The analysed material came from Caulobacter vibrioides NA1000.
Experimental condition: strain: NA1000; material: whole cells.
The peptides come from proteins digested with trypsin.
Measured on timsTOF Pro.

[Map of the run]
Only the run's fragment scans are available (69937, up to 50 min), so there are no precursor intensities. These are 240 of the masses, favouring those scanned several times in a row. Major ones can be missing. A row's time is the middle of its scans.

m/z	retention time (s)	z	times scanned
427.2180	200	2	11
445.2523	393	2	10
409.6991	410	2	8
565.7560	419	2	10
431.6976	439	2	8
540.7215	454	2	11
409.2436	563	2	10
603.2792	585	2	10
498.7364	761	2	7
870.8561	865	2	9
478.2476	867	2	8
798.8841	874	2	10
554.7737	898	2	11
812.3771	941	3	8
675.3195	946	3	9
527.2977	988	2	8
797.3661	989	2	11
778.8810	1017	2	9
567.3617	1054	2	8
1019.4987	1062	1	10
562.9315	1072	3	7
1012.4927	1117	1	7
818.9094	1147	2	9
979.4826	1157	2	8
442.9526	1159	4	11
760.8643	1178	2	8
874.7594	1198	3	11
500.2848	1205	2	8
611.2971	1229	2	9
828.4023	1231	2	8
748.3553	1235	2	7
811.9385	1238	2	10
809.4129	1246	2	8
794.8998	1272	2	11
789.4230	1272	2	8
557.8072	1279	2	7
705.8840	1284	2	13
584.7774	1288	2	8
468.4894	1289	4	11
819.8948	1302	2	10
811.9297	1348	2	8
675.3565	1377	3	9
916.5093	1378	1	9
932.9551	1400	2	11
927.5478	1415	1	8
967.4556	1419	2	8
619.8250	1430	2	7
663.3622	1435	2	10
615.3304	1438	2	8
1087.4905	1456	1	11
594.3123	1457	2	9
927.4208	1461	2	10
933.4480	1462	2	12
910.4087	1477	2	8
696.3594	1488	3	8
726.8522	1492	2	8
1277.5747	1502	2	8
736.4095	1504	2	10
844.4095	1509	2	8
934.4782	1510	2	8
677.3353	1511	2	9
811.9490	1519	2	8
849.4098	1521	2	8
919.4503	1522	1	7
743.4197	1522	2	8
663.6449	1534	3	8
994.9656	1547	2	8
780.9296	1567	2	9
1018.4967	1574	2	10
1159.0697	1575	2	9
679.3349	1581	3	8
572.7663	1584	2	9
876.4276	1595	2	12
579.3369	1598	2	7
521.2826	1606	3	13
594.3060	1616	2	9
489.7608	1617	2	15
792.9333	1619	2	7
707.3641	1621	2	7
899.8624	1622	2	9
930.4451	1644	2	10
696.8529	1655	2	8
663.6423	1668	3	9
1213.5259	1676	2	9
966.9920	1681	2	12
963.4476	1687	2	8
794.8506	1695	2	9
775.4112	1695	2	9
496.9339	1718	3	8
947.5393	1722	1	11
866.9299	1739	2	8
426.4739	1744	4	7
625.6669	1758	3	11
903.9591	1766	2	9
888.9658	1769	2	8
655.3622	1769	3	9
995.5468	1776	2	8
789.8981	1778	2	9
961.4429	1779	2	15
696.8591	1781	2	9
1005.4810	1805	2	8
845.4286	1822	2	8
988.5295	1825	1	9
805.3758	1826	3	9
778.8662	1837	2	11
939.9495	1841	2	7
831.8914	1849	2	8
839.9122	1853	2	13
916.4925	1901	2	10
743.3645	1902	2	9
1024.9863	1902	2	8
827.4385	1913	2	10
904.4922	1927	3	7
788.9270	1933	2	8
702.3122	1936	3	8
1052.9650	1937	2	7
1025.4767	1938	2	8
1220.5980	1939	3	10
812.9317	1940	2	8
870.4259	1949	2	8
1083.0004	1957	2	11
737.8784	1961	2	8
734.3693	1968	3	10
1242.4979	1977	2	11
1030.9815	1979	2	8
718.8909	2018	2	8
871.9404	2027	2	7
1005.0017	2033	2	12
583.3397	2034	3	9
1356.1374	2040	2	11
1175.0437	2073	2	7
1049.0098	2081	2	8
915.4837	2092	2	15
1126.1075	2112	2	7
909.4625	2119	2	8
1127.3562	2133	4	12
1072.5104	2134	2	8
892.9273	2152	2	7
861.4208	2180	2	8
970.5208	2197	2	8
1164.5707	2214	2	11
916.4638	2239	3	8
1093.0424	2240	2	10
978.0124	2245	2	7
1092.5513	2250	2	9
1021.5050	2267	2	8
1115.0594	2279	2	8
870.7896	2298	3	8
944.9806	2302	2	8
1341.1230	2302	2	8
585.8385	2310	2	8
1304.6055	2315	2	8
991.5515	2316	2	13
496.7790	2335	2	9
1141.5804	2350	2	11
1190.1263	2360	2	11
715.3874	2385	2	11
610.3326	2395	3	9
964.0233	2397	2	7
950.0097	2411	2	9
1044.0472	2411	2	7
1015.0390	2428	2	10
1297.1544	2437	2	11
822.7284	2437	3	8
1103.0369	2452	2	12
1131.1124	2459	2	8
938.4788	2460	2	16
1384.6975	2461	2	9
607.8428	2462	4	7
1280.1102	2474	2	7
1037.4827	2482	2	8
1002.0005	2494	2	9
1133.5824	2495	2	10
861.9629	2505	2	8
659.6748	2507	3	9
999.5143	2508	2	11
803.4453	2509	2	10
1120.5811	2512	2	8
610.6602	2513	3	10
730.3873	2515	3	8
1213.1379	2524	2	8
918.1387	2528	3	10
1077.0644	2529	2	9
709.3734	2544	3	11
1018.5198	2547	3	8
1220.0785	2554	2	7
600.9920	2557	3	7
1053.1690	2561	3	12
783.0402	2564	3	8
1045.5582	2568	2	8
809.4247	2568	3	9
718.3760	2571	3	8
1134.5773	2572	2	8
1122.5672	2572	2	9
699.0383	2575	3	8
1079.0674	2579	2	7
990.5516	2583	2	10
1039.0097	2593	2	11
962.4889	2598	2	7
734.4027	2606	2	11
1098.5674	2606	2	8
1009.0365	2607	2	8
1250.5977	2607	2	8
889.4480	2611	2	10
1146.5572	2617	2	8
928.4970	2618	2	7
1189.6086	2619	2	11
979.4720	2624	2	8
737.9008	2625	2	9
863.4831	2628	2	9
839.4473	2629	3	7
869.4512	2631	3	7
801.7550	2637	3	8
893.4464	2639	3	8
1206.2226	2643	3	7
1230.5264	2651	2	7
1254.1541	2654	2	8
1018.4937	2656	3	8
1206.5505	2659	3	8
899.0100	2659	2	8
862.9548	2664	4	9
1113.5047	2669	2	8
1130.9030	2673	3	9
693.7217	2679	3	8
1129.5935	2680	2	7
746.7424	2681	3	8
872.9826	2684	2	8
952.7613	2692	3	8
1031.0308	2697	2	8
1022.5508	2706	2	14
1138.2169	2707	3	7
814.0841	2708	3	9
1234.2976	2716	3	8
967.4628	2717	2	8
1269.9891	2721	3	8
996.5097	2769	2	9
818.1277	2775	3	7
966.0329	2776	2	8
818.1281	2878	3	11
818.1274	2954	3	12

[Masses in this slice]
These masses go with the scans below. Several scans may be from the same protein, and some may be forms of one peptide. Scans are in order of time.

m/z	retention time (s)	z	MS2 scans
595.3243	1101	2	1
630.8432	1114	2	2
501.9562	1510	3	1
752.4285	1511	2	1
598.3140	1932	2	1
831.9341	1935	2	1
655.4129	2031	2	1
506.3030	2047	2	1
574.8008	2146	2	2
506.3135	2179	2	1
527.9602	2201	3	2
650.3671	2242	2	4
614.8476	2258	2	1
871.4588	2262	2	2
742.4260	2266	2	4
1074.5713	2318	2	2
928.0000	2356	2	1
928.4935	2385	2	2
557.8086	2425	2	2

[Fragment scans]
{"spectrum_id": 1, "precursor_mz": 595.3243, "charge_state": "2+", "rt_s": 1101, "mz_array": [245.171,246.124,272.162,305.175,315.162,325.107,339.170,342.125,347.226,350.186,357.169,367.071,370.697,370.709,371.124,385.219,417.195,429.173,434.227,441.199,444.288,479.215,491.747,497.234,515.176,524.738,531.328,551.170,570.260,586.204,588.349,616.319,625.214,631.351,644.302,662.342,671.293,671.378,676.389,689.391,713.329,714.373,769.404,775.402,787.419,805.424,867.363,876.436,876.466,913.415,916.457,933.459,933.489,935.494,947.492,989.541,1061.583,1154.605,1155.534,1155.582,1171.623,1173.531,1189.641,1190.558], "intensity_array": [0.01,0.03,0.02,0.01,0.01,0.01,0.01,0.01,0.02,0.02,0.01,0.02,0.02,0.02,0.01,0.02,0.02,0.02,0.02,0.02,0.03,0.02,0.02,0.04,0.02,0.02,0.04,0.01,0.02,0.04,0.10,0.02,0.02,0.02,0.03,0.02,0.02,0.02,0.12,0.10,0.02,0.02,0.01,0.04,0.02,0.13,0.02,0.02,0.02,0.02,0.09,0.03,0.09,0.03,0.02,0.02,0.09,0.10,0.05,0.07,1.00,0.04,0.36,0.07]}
Peptide matches: {"QKQESIESLK": "99%"}
Explained peaks: 347.23 -> y3, 676.39 -> y6, 805.42 -> y7, 933.49 -> y8, 1061.58 -> y9, 385.22 -> b3, 714.37 -> b6, 787.42 -> y7-H2O, 916.46 -> y8-NH3, 497.23 -> b4-NH3, 913.42 -> b8-NH3, 1189.64 -> prec

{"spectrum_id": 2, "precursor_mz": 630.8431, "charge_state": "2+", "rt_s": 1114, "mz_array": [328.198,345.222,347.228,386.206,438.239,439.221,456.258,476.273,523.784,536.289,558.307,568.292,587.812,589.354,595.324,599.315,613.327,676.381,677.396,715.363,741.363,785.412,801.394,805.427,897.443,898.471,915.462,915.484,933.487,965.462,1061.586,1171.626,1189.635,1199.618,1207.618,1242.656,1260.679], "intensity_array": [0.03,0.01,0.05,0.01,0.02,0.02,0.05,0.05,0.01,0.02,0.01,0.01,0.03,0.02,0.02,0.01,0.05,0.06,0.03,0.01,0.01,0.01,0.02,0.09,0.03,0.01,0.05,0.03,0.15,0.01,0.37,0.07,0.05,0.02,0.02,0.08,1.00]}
Against scan 1, this peptide measures about 71.04 Da heavier. Recurring here: that scan's y3, y6, y7, y8 and y9. Shifted by that mass: scan 1's b3 to 456.26 (b4 here), b6 to 785.41 (b7 here).
Peptide matches: {"AQKQESIESLK": "99%"}
Explained peaks: 347.23 -> y3, 476.27 -> y4, 589.35 -> y5, 676.38 -> y6, 805.43 -> y7, 933.49 -> y8, 1061.59 -> y9, 1189.64 -> y10, 595.32 -> y10²⁺, 328.20 -> b3, 456.26 -> b4, 785.41 -> b7, 915.48 -> y8-H2O, 1171.63 -> y10-H2O, 438.24 -> b4-H2O, 439.22 -> b4-NH3, 897.44 -> b8-NH3, 1260.68 -> prec, 386.21 -> int. KQE

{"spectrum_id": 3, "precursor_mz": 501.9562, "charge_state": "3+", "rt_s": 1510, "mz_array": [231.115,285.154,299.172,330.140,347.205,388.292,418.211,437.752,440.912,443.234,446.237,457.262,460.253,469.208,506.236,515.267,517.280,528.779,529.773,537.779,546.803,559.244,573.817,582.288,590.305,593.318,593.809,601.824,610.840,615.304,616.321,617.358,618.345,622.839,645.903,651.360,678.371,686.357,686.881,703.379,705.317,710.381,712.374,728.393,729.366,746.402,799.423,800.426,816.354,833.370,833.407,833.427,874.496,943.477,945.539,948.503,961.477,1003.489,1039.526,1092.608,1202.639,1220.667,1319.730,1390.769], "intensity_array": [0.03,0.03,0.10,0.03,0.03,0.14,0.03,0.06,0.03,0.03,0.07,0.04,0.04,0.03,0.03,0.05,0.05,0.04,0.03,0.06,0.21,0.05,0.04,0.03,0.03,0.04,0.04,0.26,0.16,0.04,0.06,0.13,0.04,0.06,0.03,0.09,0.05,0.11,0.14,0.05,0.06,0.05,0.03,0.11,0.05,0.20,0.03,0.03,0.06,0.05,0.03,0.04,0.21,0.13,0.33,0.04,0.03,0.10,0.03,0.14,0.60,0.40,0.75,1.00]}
Peptide matches: {"IAVQFAKENDKLK": "99%"}
Explained peaks: 388.29 -> y3, 617.36 -> y5, 746.40 -> y6, 874.50 -> y7, 437.75 -> y7²⁺, 945.54 -> y8, 1092.61 -> y9, 546.80 -> y9²⁺, 1220.67 -> y10, 610.84 -> y10²⁺, 1319.73 -> y11, 1390.77 -> y12, 622.84 -> b11²⁺, 728.39 -> y6-H2O, 729.37 -> y6-NH3, 1202.64 -> y10-H2O, 601.82 -> y10-H2O²⁺, 651.36 -> y11-H2O²⁺, 686.88 -> y12-H2O²⁺, 299.17 -> int. AVQ, 347.21 -> int. FAK, 446.24 -> int. AVQF

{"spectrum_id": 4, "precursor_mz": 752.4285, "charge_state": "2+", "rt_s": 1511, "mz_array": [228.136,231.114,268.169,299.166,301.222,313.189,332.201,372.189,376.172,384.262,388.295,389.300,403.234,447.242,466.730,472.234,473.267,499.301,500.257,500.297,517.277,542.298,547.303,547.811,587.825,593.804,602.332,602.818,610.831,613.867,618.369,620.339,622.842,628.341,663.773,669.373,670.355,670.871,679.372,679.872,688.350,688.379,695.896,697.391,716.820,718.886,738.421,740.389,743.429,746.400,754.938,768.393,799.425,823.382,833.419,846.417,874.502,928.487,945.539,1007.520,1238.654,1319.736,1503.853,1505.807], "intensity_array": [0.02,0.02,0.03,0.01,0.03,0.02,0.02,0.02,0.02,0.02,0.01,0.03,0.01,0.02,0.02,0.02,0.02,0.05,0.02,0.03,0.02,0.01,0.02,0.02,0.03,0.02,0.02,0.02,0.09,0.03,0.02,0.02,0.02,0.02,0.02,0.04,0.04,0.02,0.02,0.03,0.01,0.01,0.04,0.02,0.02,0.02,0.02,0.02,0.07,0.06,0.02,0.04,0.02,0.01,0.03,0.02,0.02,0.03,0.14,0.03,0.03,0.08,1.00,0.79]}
Same neutral mass as scan 3, in a different charge state and at about the same time. Shared peaks include that scan's b11²⁺, y3, y6, y7, y8, y10²⁺ and y11.
Peptide matches: {"IAVQFAKENDKLK": "99%"}
Explained peaks: 388.30 -> y3, 746.40 -> y6, 874.50 -> y7, 945.54 -> y8, 473.27 -> y8²⁺, 610.83 -> y10²⁺, 1319.74 -> y11, 695.90 -> y12²⁺, 622.84 -> b11²⁺, 679.37 -> b12²⁺, 602.33 -> y10-NH3²⁺, 542.30 -> b5-NH3, 670.87 -> b12-NH3²⁺, 743.43 -> prec-H2O²⁺, 1503.85 -> prec

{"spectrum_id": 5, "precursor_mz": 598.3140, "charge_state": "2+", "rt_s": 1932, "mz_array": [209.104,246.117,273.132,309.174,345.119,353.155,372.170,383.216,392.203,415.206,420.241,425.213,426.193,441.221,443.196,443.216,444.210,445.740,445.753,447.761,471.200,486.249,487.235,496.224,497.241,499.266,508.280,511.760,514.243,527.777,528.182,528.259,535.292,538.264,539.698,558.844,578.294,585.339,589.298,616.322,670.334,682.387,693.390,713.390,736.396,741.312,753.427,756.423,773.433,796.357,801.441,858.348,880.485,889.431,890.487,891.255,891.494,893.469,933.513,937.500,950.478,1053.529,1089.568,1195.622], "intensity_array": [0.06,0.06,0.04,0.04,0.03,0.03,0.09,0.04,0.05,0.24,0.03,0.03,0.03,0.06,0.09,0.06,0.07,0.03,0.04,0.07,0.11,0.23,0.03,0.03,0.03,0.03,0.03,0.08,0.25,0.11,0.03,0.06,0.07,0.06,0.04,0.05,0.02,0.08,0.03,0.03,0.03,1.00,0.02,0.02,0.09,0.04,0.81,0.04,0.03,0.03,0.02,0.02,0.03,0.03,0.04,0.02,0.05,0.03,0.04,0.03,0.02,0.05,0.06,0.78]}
Peptide matches: {"AAYHAPPLEAR": "99%"}
Explained peaks: 585.34 -> y5, 682.39 -> y6, 753.43 -> y7, 890.49 -> y8, 445.74 -> y8²⁺, 1053.53 -> y9, 443.20 -> b4, 514.24 -> b5, 950.48 -> b9, 736.40 -> y7-NH3, 496.22 -> b5-H2O, 415.21 -> a4, 486.25 -> a5, 589.30 -> prec-H2O²⁺, 1195.62 -> prec, 209.10 -> int. HA, 372.17 -> int. AYH, 508.28 -> int. PPLEA

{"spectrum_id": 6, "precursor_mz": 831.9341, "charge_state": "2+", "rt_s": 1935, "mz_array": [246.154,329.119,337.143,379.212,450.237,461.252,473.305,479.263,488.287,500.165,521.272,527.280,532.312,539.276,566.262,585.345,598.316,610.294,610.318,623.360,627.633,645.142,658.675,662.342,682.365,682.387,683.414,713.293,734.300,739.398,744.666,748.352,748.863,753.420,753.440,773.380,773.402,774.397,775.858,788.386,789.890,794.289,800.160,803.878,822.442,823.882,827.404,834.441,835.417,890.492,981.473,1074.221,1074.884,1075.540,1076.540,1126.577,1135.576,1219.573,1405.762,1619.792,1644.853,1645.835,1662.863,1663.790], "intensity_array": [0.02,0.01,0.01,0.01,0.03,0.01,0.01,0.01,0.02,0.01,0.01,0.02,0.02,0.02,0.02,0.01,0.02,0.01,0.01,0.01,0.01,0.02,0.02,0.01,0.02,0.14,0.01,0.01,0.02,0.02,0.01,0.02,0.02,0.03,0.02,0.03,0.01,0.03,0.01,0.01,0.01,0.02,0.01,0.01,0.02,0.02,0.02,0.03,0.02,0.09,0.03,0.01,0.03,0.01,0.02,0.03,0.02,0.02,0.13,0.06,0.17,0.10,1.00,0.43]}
Compared with scan 5, the neutral mass is about 467.24 Da heavier. The peaks in common include that scan's y5, y6, y7 and y8. Shifted by that mass: that scan's b5 to 981.47 (b10 here).
Peptide matches: {"EGAPLAAYHAPPLEAR": "99%"}
Explained peaks: 246.15 -> y2, 488.29 -> y4, 585.35 -> y5, 682.39 -> y6, 753.42 -> y7, 890.49 -> y8, 527.28 -> y9²⁺, 598.32 -> y11²⁺, 1405.76 -> y13, 539.28 -> b6, 610.32 -> b7, 773.38 -> b8, 981.47 -> b10, 450.24 -> b5-H2O, 521.27 -> b6-H2O, 1662.86 -> prec

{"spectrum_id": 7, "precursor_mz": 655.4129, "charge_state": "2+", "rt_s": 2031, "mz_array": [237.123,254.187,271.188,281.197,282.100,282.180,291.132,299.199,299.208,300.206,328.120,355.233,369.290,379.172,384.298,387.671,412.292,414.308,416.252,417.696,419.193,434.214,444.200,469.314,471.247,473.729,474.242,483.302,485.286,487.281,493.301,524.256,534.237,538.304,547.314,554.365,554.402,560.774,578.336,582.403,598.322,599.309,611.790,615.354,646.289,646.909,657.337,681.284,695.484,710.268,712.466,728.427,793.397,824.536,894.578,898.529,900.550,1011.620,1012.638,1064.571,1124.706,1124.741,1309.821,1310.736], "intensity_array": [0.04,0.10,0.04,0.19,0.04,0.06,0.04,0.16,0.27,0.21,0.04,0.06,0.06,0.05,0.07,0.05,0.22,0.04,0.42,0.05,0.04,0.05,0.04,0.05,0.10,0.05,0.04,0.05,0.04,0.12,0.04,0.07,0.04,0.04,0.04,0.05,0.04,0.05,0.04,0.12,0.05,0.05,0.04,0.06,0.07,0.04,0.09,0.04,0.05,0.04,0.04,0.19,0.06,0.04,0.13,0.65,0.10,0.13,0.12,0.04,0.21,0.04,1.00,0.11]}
Peptide matches: {"GKLIGLIQAPATK": "99%"}
Explained peaks: 416.25 -> y4, 728.43 -> y7, 898.53 -> y9, 1011.62 -> y10, 1124.71 -> y11, 299.21 -> b3, 412.29 -> b4, 469.31 -> b5, 582.40 -> b6, 695.48 -> b7, 894.58 -> b9, 598.32 -> y6-NH3, 281.20 -> b3-H2O, 282.18 -> b3-NH3, 384.30 -> a4, 554.40 -> a6, 1309.82 -> prec, 355.23 -> int. LIQ

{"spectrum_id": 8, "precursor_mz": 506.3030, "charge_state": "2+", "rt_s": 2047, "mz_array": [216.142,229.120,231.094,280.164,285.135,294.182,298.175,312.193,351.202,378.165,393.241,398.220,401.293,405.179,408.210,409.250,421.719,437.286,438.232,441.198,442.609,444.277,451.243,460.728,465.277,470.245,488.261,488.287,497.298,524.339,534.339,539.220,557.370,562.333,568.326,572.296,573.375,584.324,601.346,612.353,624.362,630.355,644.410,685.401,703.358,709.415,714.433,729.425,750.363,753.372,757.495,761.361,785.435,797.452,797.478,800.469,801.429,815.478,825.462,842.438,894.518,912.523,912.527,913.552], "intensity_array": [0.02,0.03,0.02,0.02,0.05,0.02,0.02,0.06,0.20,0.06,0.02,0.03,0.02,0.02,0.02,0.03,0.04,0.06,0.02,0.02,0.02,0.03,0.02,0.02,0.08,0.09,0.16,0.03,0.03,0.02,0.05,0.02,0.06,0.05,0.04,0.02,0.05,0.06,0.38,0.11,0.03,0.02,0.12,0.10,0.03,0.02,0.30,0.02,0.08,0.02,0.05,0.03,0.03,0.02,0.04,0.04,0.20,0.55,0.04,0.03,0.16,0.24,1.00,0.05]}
Peptide matches: {"VPTILHFGK": "99%"}
Explained peaks: 351.20 -> y3, 488.26 -> y4, 601.35 -> y5, 714.43 -> y6, 815.48 -> y7, 912.53 -> y8, 298.18 -> b3, 524.34 -> b5, 584.32 -> y5-NH3, 797.48 -> y7-H2O, 894.52 -> y8-H2O, 280.16 -> b3-H2O, 497.30 -> prec-H2O²⁺, 285.14 -> int. HF, 294.18 -> int. PTI-H2O, 312.19 -> int. PTI, 398.22 -> int. LHF, 562.33 -> int. PTILH

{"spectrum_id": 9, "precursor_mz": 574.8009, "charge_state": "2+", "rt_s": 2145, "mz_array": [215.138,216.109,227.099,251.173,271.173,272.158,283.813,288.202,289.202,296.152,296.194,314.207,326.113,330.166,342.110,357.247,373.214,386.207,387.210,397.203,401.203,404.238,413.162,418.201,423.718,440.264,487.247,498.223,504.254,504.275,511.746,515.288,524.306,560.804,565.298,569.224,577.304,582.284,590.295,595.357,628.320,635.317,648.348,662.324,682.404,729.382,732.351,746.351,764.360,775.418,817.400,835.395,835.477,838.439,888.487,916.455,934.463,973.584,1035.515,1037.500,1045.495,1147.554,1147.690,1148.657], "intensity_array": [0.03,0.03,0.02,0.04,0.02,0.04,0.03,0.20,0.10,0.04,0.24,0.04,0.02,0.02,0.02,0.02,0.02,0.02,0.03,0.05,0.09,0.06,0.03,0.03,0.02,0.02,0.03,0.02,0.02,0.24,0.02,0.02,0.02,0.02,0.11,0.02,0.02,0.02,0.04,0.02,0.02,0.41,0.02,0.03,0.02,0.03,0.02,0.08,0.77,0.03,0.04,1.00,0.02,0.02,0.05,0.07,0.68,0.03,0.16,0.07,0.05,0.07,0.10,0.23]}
Peptide matches: {"LTVAEMTDLR": "99%"}
Explained peaks: 288.20 -> y2, 504.28 -> y4, 635.32 -> y5, 764.36 -> y6, 835.40 -> y7, 418.20 -> y7²⁺, 934.46 -> y8, 1035.52 -> y9, 215.14 -> b2, 314.21 -> b3, 271.17 -> y2-NH3, 487.25 -> y4-NH3, 746.35 -> y6-H2O, 916.46 -> y8-H2O, 296.19 -> b3-H2O, 272.16 -> int. TVA, 330.17 -> int. TDL, 401.20 -> int. TVAE

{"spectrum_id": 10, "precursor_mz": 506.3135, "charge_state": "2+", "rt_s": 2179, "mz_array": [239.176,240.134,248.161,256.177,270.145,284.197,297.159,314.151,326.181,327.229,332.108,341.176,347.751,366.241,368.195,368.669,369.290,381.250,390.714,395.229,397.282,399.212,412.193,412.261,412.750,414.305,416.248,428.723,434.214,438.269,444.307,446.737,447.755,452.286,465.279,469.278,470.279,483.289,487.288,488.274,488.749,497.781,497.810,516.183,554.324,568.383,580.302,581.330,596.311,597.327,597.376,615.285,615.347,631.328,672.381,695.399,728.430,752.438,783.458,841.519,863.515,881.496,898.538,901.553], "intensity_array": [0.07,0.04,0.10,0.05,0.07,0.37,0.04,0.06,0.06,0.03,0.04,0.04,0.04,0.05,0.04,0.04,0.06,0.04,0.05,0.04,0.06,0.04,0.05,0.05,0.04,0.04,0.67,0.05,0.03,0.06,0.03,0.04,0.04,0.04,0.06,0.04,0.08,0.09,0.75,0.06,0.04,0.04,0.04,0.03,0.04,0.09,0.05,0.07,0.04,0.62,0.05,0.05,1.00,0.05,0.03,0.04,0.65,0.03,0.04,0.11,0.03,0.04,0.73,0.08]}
Compared with scan 7, this peptide measures about 298.20 Da lighter. Recurring here: scan 7's y4, y7 and y9. Shifted by that mass: that scan's b6 to 284.20 (b3 here), b7 to 397.28 (b4 here).
Peptide matches: {"IGLIQAPATK": "99%"}
Explained peaks: 248.16 -> y2, 416.25 -> y4, 487.29 -> y5, 615.35 -> y6, 728.43 -> y7, 841.52 -> y8, 898.54 -> y9, 284.20 -> b3, 397.28 -> b4, 469.28 -> y5-H2O, 412.75 -> y8-NH3²⁺, 240.13 -> int. APA, 270.15 -> int. PAT, 297.16 -> int. QAP, 368.20 -> int. QAPA

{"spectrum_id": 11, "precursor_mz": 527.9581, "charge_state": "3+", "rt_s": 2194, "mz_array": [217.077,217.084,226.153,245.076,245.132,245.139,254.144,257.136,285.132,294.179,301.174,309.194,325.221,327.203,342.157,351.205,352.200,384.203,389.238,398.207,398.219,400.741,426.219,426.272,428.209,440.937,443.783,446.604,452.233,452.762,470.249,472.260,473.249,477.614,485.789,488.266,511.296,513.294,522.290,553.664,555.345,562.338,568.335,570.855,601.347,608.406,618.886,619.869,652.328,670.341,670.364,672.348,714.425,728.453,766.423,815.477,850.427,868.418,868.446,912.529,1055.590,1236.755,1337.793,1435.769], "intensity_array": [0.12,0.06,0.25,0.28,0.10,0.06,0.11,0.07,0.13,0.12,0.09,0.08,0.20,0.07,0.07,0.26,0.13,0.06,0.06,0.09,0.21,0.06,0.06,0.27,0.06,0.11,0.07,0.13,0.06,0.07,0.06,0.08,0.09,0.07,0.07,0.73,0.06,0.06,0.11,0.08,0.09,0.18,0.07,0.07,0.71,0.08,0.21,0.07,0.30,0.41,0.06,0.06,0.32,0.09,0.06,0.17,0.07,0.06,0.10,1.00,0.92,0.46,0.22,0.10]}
Against scan 8, this peptide measures about 570.26 Da heavier. Recurring here: scan 8's y3, y4, y5, y6, y7 and y8. Shifted by that mass: that scan's b3 to 868.45 (b8 here).
Peptide matches: {"DETPKVPTILHFGK": "99%"}
Explained peaks: 351.21 -> y3, 488.27 -> y4, 601.35 -> y5, 301.17 -> y5²⁺, 714.43 -> y6, 815.48 -> y7, 912.53 -> y8, 1236.76 -> y11, 618.89 -> y11²⁺, 1337.79 -> y12, 446.60 -> y12³⁺, 245.08 -> b2, 670.34 -> b6, 384.20 -> b7²⁺, 868.45 -> b8, 1435.77 -> b13, 470.25 -> y4-H2O, 652.33 -> b6-H2O, 850.43 -> b8-H2O, 426.22 -> b8-NH3²⁺, 217.08 -> a2, 522.29 -> prec-NH3³⁺, 309.19 -> int. TPK-H2O, 327.20 -> int. TPK, 342.16 -> int. HFG, 398.22 -> int. LHF, 426.27 -> int. TPKV, 562.34 -> int. PTILH

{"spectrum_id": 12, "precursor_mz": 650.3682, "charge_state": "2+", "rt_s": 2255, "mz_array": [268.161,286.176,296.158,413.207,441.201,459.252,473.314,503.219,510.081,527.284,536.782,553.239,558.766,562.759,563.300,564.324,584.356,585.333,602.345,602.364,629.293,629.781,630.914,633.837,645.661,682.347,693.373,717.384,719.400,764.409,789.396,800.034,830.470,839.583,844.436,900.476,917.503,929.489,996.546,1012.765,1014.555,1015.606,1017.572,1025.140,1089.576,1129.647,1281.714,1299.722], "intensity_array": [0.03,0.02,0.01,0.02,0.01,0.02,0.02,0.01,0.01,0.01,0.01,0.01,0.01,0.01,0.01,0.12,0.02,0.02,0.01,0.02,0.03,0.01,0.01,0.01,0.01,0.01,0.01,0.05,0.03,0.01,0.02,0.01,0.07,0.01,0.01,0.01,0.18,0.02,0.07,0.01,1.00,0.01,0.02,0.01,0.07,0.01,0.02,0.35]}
Peptide matches: {"ATLPSLDELRGK": "99%"}
Explained peaks: 473.31 -> y4, 602.36 -> y5, 717.38 -> y6, 830.47 -> y7, 917.50 -> y8, 459.25 -> y8²⁺, 1014.56 -> y9, 564.32 -> y10²⁺, 286.18 -> b3, 584.36 -> y5-H2O, 585.33 -> y5-NH3, 900.48 -> y8-NH3, 996.55 -> y9-H2O, 268.16 -> b3-H2O, 1299.72 -> prec

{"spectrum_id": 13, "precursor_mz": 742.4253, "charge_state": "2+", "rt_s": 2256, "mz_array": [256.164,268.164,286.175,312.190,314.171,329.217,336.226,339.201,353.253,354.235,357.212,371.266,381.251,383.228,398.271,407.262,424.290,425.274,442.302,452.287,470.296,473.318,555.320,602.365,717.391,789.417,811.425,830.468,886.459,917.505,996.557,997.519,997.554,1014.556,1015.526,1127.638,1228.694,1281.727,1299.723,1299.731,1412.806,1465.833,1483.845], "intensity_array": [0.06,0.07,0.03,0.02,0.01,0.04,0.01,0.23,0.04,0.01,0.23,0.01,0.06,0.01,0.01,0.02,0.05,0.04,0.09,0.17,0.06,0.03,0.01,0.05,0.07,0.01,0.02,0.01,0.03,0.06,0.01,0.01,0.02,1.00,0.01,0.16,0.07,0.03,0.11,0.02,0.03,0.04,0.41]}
Compared with scan 12, this peptide measures about 184.11 Da heavier. Shared peaks include that scan's y4, y5, y6, y7, y8 and y9. Moved by the same mass: scan 12's b3 to 470.30 (b5 here).
Peptide matches: {"ALATLPSLDELRGK": "99%"}
Explained peaks: 473.32 -> y4, 602.37 -> y5, 717.39 -> y6, 830.47 -> y7, 917.51 -> y8, 1014.56 -> y9, 1127.64 -> y10, 1228.69 -> y11, 1299.72 -> y12, 1412.81 -> y13, 256.16 -> b3, 357.21 -> b4, 470.30 -> b5, 997.52 -> y9-NH3, 555.32 -> y10-H2O²⁺, 339.20 -> b4-H2O, 452.29 -> b5-H2O, 329.22 -> a4, 442.30 -> a5, 1483.85 -> prec, 268.16 -> int. LAT-H2O, 286.18 -> int. LAT, 312.19 -> int. TLP, 383.23 -> int. ATLP

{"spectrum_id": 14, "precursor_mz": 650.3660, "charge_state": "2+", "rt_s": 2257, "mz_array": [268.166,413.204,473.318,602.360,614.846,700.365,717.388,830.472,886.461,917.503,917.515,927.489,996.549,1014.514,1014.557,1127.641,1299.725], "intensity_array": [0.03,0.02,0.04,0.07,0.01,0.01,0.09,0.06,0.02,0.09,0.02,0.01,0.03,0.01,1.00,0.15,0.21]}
The same precursor as scan 12 and at about the same time. Shared peaks include scan 12's y4, y5, y6, y7, y8 and y9.
Peptide matches: {"ATLPSLDELRGK": "99%"}
Explained peaks: 473.32 -> y4, 602.36 -> y5, 717.39 -> y6, 830.47 -> y7, 917.50 -> y8, 1014.56 -> y9, 1127.64 -> y10, 614.85 -> y11²⁺, 700.37 -> y6-NH3, 996.55 -> y9-H2O, 268.17 -> b3-H2O, 1299.73 -> prec, 413.20 -> int. PSLD

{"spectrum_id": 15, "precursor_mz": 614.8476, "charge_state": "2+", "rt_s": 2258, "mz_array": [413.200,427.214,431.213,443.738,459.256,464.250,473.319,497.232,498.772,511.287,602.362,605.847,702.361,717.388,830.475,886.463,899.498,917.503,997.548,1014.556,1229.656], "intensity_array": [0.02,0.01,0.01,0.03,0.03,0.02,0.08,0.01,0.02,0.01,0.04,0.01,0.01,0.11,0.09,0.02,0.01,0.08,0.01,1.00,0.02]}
Relative to scan 14, this peptide measures about 71.04 Da lighter. Recurring here: that scan's y4, y5, y6, y7, y8 and y9.
Peptide matches: {"TLPSLDELRGK": "99%"}
Explained peaks: 473.32 -> y4, 602.36 -> y5, 717.39 -> y6, 830.48 -> y7, 917.50 -> y8, 459.26 -> y8²⁺, 1014.56 -> y9, 899.50 -> y8-H2O, 498.77 -> y9-H2O²⁺, 605.85 -> prec-H2O²⁺, 413.20 -> int. PSLD

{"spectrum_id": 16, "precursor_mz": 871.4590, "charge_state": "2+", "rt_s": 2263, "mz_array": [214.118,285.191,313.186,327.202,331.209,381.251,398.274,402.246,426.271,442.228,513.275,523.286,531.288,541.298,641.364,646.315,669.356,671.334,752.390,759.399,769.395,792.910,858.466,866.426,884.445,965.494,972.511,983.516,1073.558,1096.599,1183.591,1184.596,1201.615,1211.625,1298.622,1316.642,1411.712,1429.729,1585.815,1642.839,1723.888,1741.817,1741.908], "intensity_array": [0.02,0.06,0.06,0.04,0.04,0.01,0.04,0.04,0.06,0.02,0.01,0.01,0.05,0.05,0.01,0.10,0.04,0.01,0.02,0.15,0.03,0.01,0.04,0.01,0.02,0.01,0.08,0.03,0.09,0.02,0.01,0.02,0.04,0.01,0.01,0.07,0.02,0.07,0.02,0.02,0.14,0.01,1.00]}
Peptide matches: {"VGGVLDQTNVLDEAGVR": "99%"}
Explained peaks: 331.21 -> y3, 402.25 -> y4, 531.29 -> y5, 646.32 -> y6, 759.40 -> y7, 858.47 -> y8, 972.51 -> y9, 1073.56 -> y10, 1201.62 -> y11, 1316.64 -> y12, 1429.73 -> y13, 1585.82 -> y15, 1642.84 -> y16, 214.12 -> b3, 313.19 -> b4, 426.27 -> b5, 541.30 -> b6, 669.36 -> b7, 884.45 -> b9, 983.52 -> b10, 1096.60 -> b11, 1211.63 -> b12, 1411.71 -> b14, 513.28 -> y5-H2O, 1184.60 -> y11-NH3, 1298.62 -> y12-H2O, 523.29 -> b6-H2O, 752.39 -> b8-H2O, 285.19 -> a4, 398.27 -> a5, 641.36 -> a7, 1741.91 -> prec, 327.20 -> int. NVL, 442.23 -> int. NVLD

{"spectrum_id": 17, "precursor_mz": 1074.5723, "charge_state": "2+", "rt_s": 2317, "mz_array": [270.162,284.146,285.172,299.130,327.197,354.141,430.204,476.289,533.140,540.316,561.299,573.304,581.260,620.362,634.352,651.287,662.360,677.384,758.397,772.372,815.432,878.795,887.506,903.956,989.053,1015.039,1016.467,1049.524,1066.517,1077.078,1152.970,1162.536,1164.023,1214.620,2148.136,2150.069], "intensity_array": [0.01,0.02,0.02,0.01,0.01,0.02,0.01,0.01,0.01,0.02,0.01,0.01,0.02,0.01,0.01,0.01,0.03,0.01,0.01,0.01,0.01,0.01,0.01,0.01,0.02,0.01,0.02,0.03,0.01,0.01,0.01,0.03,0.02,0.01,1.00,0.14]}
Peptide matches: {"GDKLFTGPVAIAYGPDAVSAAK": "60%", "something else": "40%"}
Explained peaks: 758.40 -> y8, 815.43 -> y9, 1049.52 -> y11, 561.30 -> b5, 662.36 -> b6, 573.30 -> y12-NH3²⁺, 634.35 -> a6, 2148.14 -> prec

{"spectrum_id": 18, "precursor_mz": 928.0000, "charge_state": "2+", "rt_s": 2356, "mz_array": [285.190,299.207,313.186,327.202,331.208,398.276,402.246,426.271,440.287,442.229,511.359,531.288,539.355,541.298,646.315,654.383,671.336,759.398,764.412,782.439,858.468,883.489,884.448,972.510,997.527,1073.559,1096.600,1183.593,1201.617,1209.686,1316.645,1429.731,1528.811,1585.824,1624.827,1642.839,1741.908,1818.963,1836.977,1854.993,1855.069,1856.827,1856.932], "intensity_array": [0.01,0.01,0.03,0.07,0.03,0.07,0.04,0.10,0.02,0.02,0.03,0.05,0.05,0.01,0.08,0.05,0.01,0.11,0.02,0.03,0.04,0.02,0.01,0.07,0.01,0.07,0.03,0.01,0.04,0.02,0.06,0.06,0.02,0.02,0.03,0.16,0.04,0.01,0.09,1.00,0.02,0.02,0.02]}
Against scan 16, the neutral mass is about 113.08 Da heavier. Shared peaks include scan 16's y8, y9, y10, y11, y12, y13, y15 and y16. Moved by the same mass: that scan's b3 to 327.20 (b4 here), b4 to 426.27 (b5 here), b5 to 539.36 (b6 here), b6 to 654.38 (b7 here), b7 to 782.44 (b8 here).
Peptide matches: {"IVGGVLDQTNVLDEAGVR": "99%"}
Explained peaks: 331.21 -> y3, 402.25 -> y4, 531.29 -> y5, 646.32 -> y6, 759.40 -> y7, 858.47 -> y8, 972.51 -> y9, 1073.56 -> y10, 1201.62 -> y11, 1316.65 -> y12, 1429.73 -> y13, 1585.82 -> y15, 1642.84 -> y16, 1741.91 -> y17, 327.20 -> b4, 426.27 -> b5, 539.36 -> b6, 654.38 -> b7, 782.44 -> b8, 883.49 -> b9, 997.53 -> b10, 1096.60 -> b11, 1209.69 -> b12, 1624.83 -> y16-H2O, 299.21 -> a4, 398.28 -> a5, 511.36 -> a6, 1854.99 -> prec, 313.19 -> int. VGGV, 442.23 -> int. NVLD

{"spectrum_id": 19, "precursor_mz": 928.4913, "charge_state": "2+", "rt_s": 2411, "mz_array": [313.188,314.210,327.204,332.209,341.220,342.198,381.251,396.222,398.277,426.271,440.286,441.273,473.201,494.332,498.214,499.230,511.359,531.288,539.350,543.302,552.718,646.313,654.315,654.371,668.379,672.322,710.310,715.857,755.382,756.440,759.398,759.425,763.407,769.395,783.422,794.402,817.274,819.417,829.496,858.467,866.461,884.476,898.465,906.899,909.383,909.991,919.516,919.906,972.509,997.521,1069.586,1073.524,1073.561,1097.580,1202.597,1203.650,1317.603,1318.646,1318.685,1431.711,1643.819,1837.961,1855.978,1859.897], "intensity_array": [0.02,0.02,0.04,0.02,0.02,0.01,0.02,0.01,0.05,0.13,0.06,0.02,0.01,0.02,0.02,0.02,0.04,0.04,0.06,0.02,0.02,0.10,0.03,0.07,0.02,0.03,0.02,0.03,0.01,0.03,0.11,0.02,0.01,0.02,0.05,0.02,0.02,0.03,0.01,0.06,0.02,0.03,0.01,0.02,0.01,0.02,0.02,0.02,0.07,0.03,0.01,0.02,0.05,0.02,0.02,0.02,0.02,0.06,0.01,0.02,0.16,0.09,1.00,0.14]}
Compared with scan 18, this peptide measures about 0.98 Da heavier. Recurring here: scan 18's b5, b6, y5, y6, y7, y8, y9 and y10. Moved by the same mass: scan 18's b8 to 783.42, b9 to 884.48, b11 to 1097.58, y11 to 1202.60, y16 to 1643.82.
Peptide matches: {"IVGGVLDQ[Deamidated]TNVLDEAGVR": "99%"}
Explained peaks: 531.29 -> y5, 646.31 -> y6, 759.40 -> y7, 858.47 -> y8, 972.51 -> y9, 1073.56 -> y10, 1202.60 -> y11, 715.86 -> y13²⁺, 1643.82 -> y16, 327.20 -> b4, 426.27 -> b5, 539.35 -> b6, 783.42 -> b8, 884.48 -> b9, 1097.58 -> b11, 866.46 -> b9-H2O, 398.28 -> a5, 511.36 -> a6, 1069.59 -> a11, 1855.98 -> prec, 313.19 -> int. VGGV

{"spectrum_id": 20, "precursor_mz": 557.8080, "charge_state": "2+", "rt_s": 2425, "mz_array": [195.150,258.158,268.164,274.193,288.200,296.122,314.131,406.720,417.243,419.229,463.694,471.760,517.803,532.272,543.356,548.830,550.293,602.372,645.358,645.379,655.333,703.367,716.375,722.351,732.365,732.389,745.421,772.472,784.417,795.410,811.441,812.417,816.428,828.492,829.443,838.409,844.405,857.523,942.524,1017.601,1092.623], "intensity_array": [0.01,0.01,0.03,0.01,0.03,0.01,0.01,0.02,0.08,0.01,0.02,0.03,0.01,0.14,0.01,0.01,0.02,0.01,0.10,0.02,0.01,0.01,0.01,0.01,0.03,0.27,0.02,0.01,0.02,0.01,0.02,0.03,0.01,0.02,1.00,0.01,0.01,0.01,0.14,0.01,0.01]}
Compared with scan 14, this peptide measures about 185.12 Da lighter. Moved by the same mass: that scan's y4 to 288.20 (y2 here), y5 to 417.24 (y3 here), y6 to 532.27 (y4 here), y7 to 645.36 (y5 here), y8 to 732.39 (y6 here).
Peptide matches: {"ATLPSLDELR": "99%"}
Explained peaks: 288.20 -> y2, 417.24 -> y3, 532.27 -> y4, 645.36 -> y5, 732.39 -> y6, 829.44 -> y7, 942.52 -> y8, 471.76 -> y8²⁺, 811.44 -> y7-H2O, 812.42 -> y7-NH3, 268.16 -> b3-H2O, 655.33 -> int. PSLDEL

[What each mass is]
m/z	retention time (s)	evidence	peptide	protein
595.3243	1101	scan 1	QKQESIESLK	rplJ
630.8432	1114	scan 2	AQKQESIESLK	rplJ
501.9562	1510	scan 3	IAVQFAKENDKLK	rplJ
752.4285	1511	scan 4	IAVQFAKENDKLK	rplJ
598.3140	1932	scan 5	AAYHAPPLEAR	Carboxymethylenebutenolidase (A0A0H3C5K6)
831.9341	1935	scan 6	EGAPLAAYHAPPLEAR	Carboxymethylenebutenolidase (A0A0H3C5K6)
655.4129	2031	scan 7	GKLIGLIQAPATK	rplJ
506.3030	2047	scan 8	VPTILHFGK	Carboxymethylenebutenolidase (A0A0H3C5K6)
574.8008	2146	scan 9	LTVAEMTDLR	rplJ
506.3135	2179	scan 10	IGLIQAPATK	rplJ
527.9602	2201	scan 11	DETPKVPTILHFGK	Carboxymethylenebutenolidase (A0A0H3C5K6)
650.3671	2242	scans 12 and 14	ATLPSLDELRGK	rplJ
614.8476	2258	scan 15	TLPSLDELRGK	rplJ
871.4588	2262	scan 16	VGGVLDQTNVLDEAGVR	rplJ
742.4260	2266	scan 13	ALATLPSLDELRGK	rplJ
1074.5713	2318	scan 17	GDKLFTGPVAIAYGPDAVSAAK (uncertain)	rplJ, if the peptide is right
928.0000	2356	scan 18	IVGGVLDQTNVLDEAGVR	rplJ
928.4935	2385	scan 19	IVGGVLDQ[Deamidated]TNVLDEAGVR	rplJ
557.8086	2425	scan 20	ATLPSLDELR	rplJ

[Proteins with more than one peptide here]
- Scans 1, 2, 3, 4, 7, 9, 10, 12, 13, 14, 15, 16, 18, 19 and 20: 12 peptides of Large ribosomal subunit protein uL10 (rplJ, B8GZW1). These scans cover residues 4-14, 31-40 and 92-147 of its 172 residues. Scan 17 may belong here too.
- Scans 5, 6, 8 and 11: 4 peptides of Carboxymethylenebutenolidase (CCNA_00510, A0A0H3C5K6). These scans cover residues 11-26 and 149-162 of its 225 residues.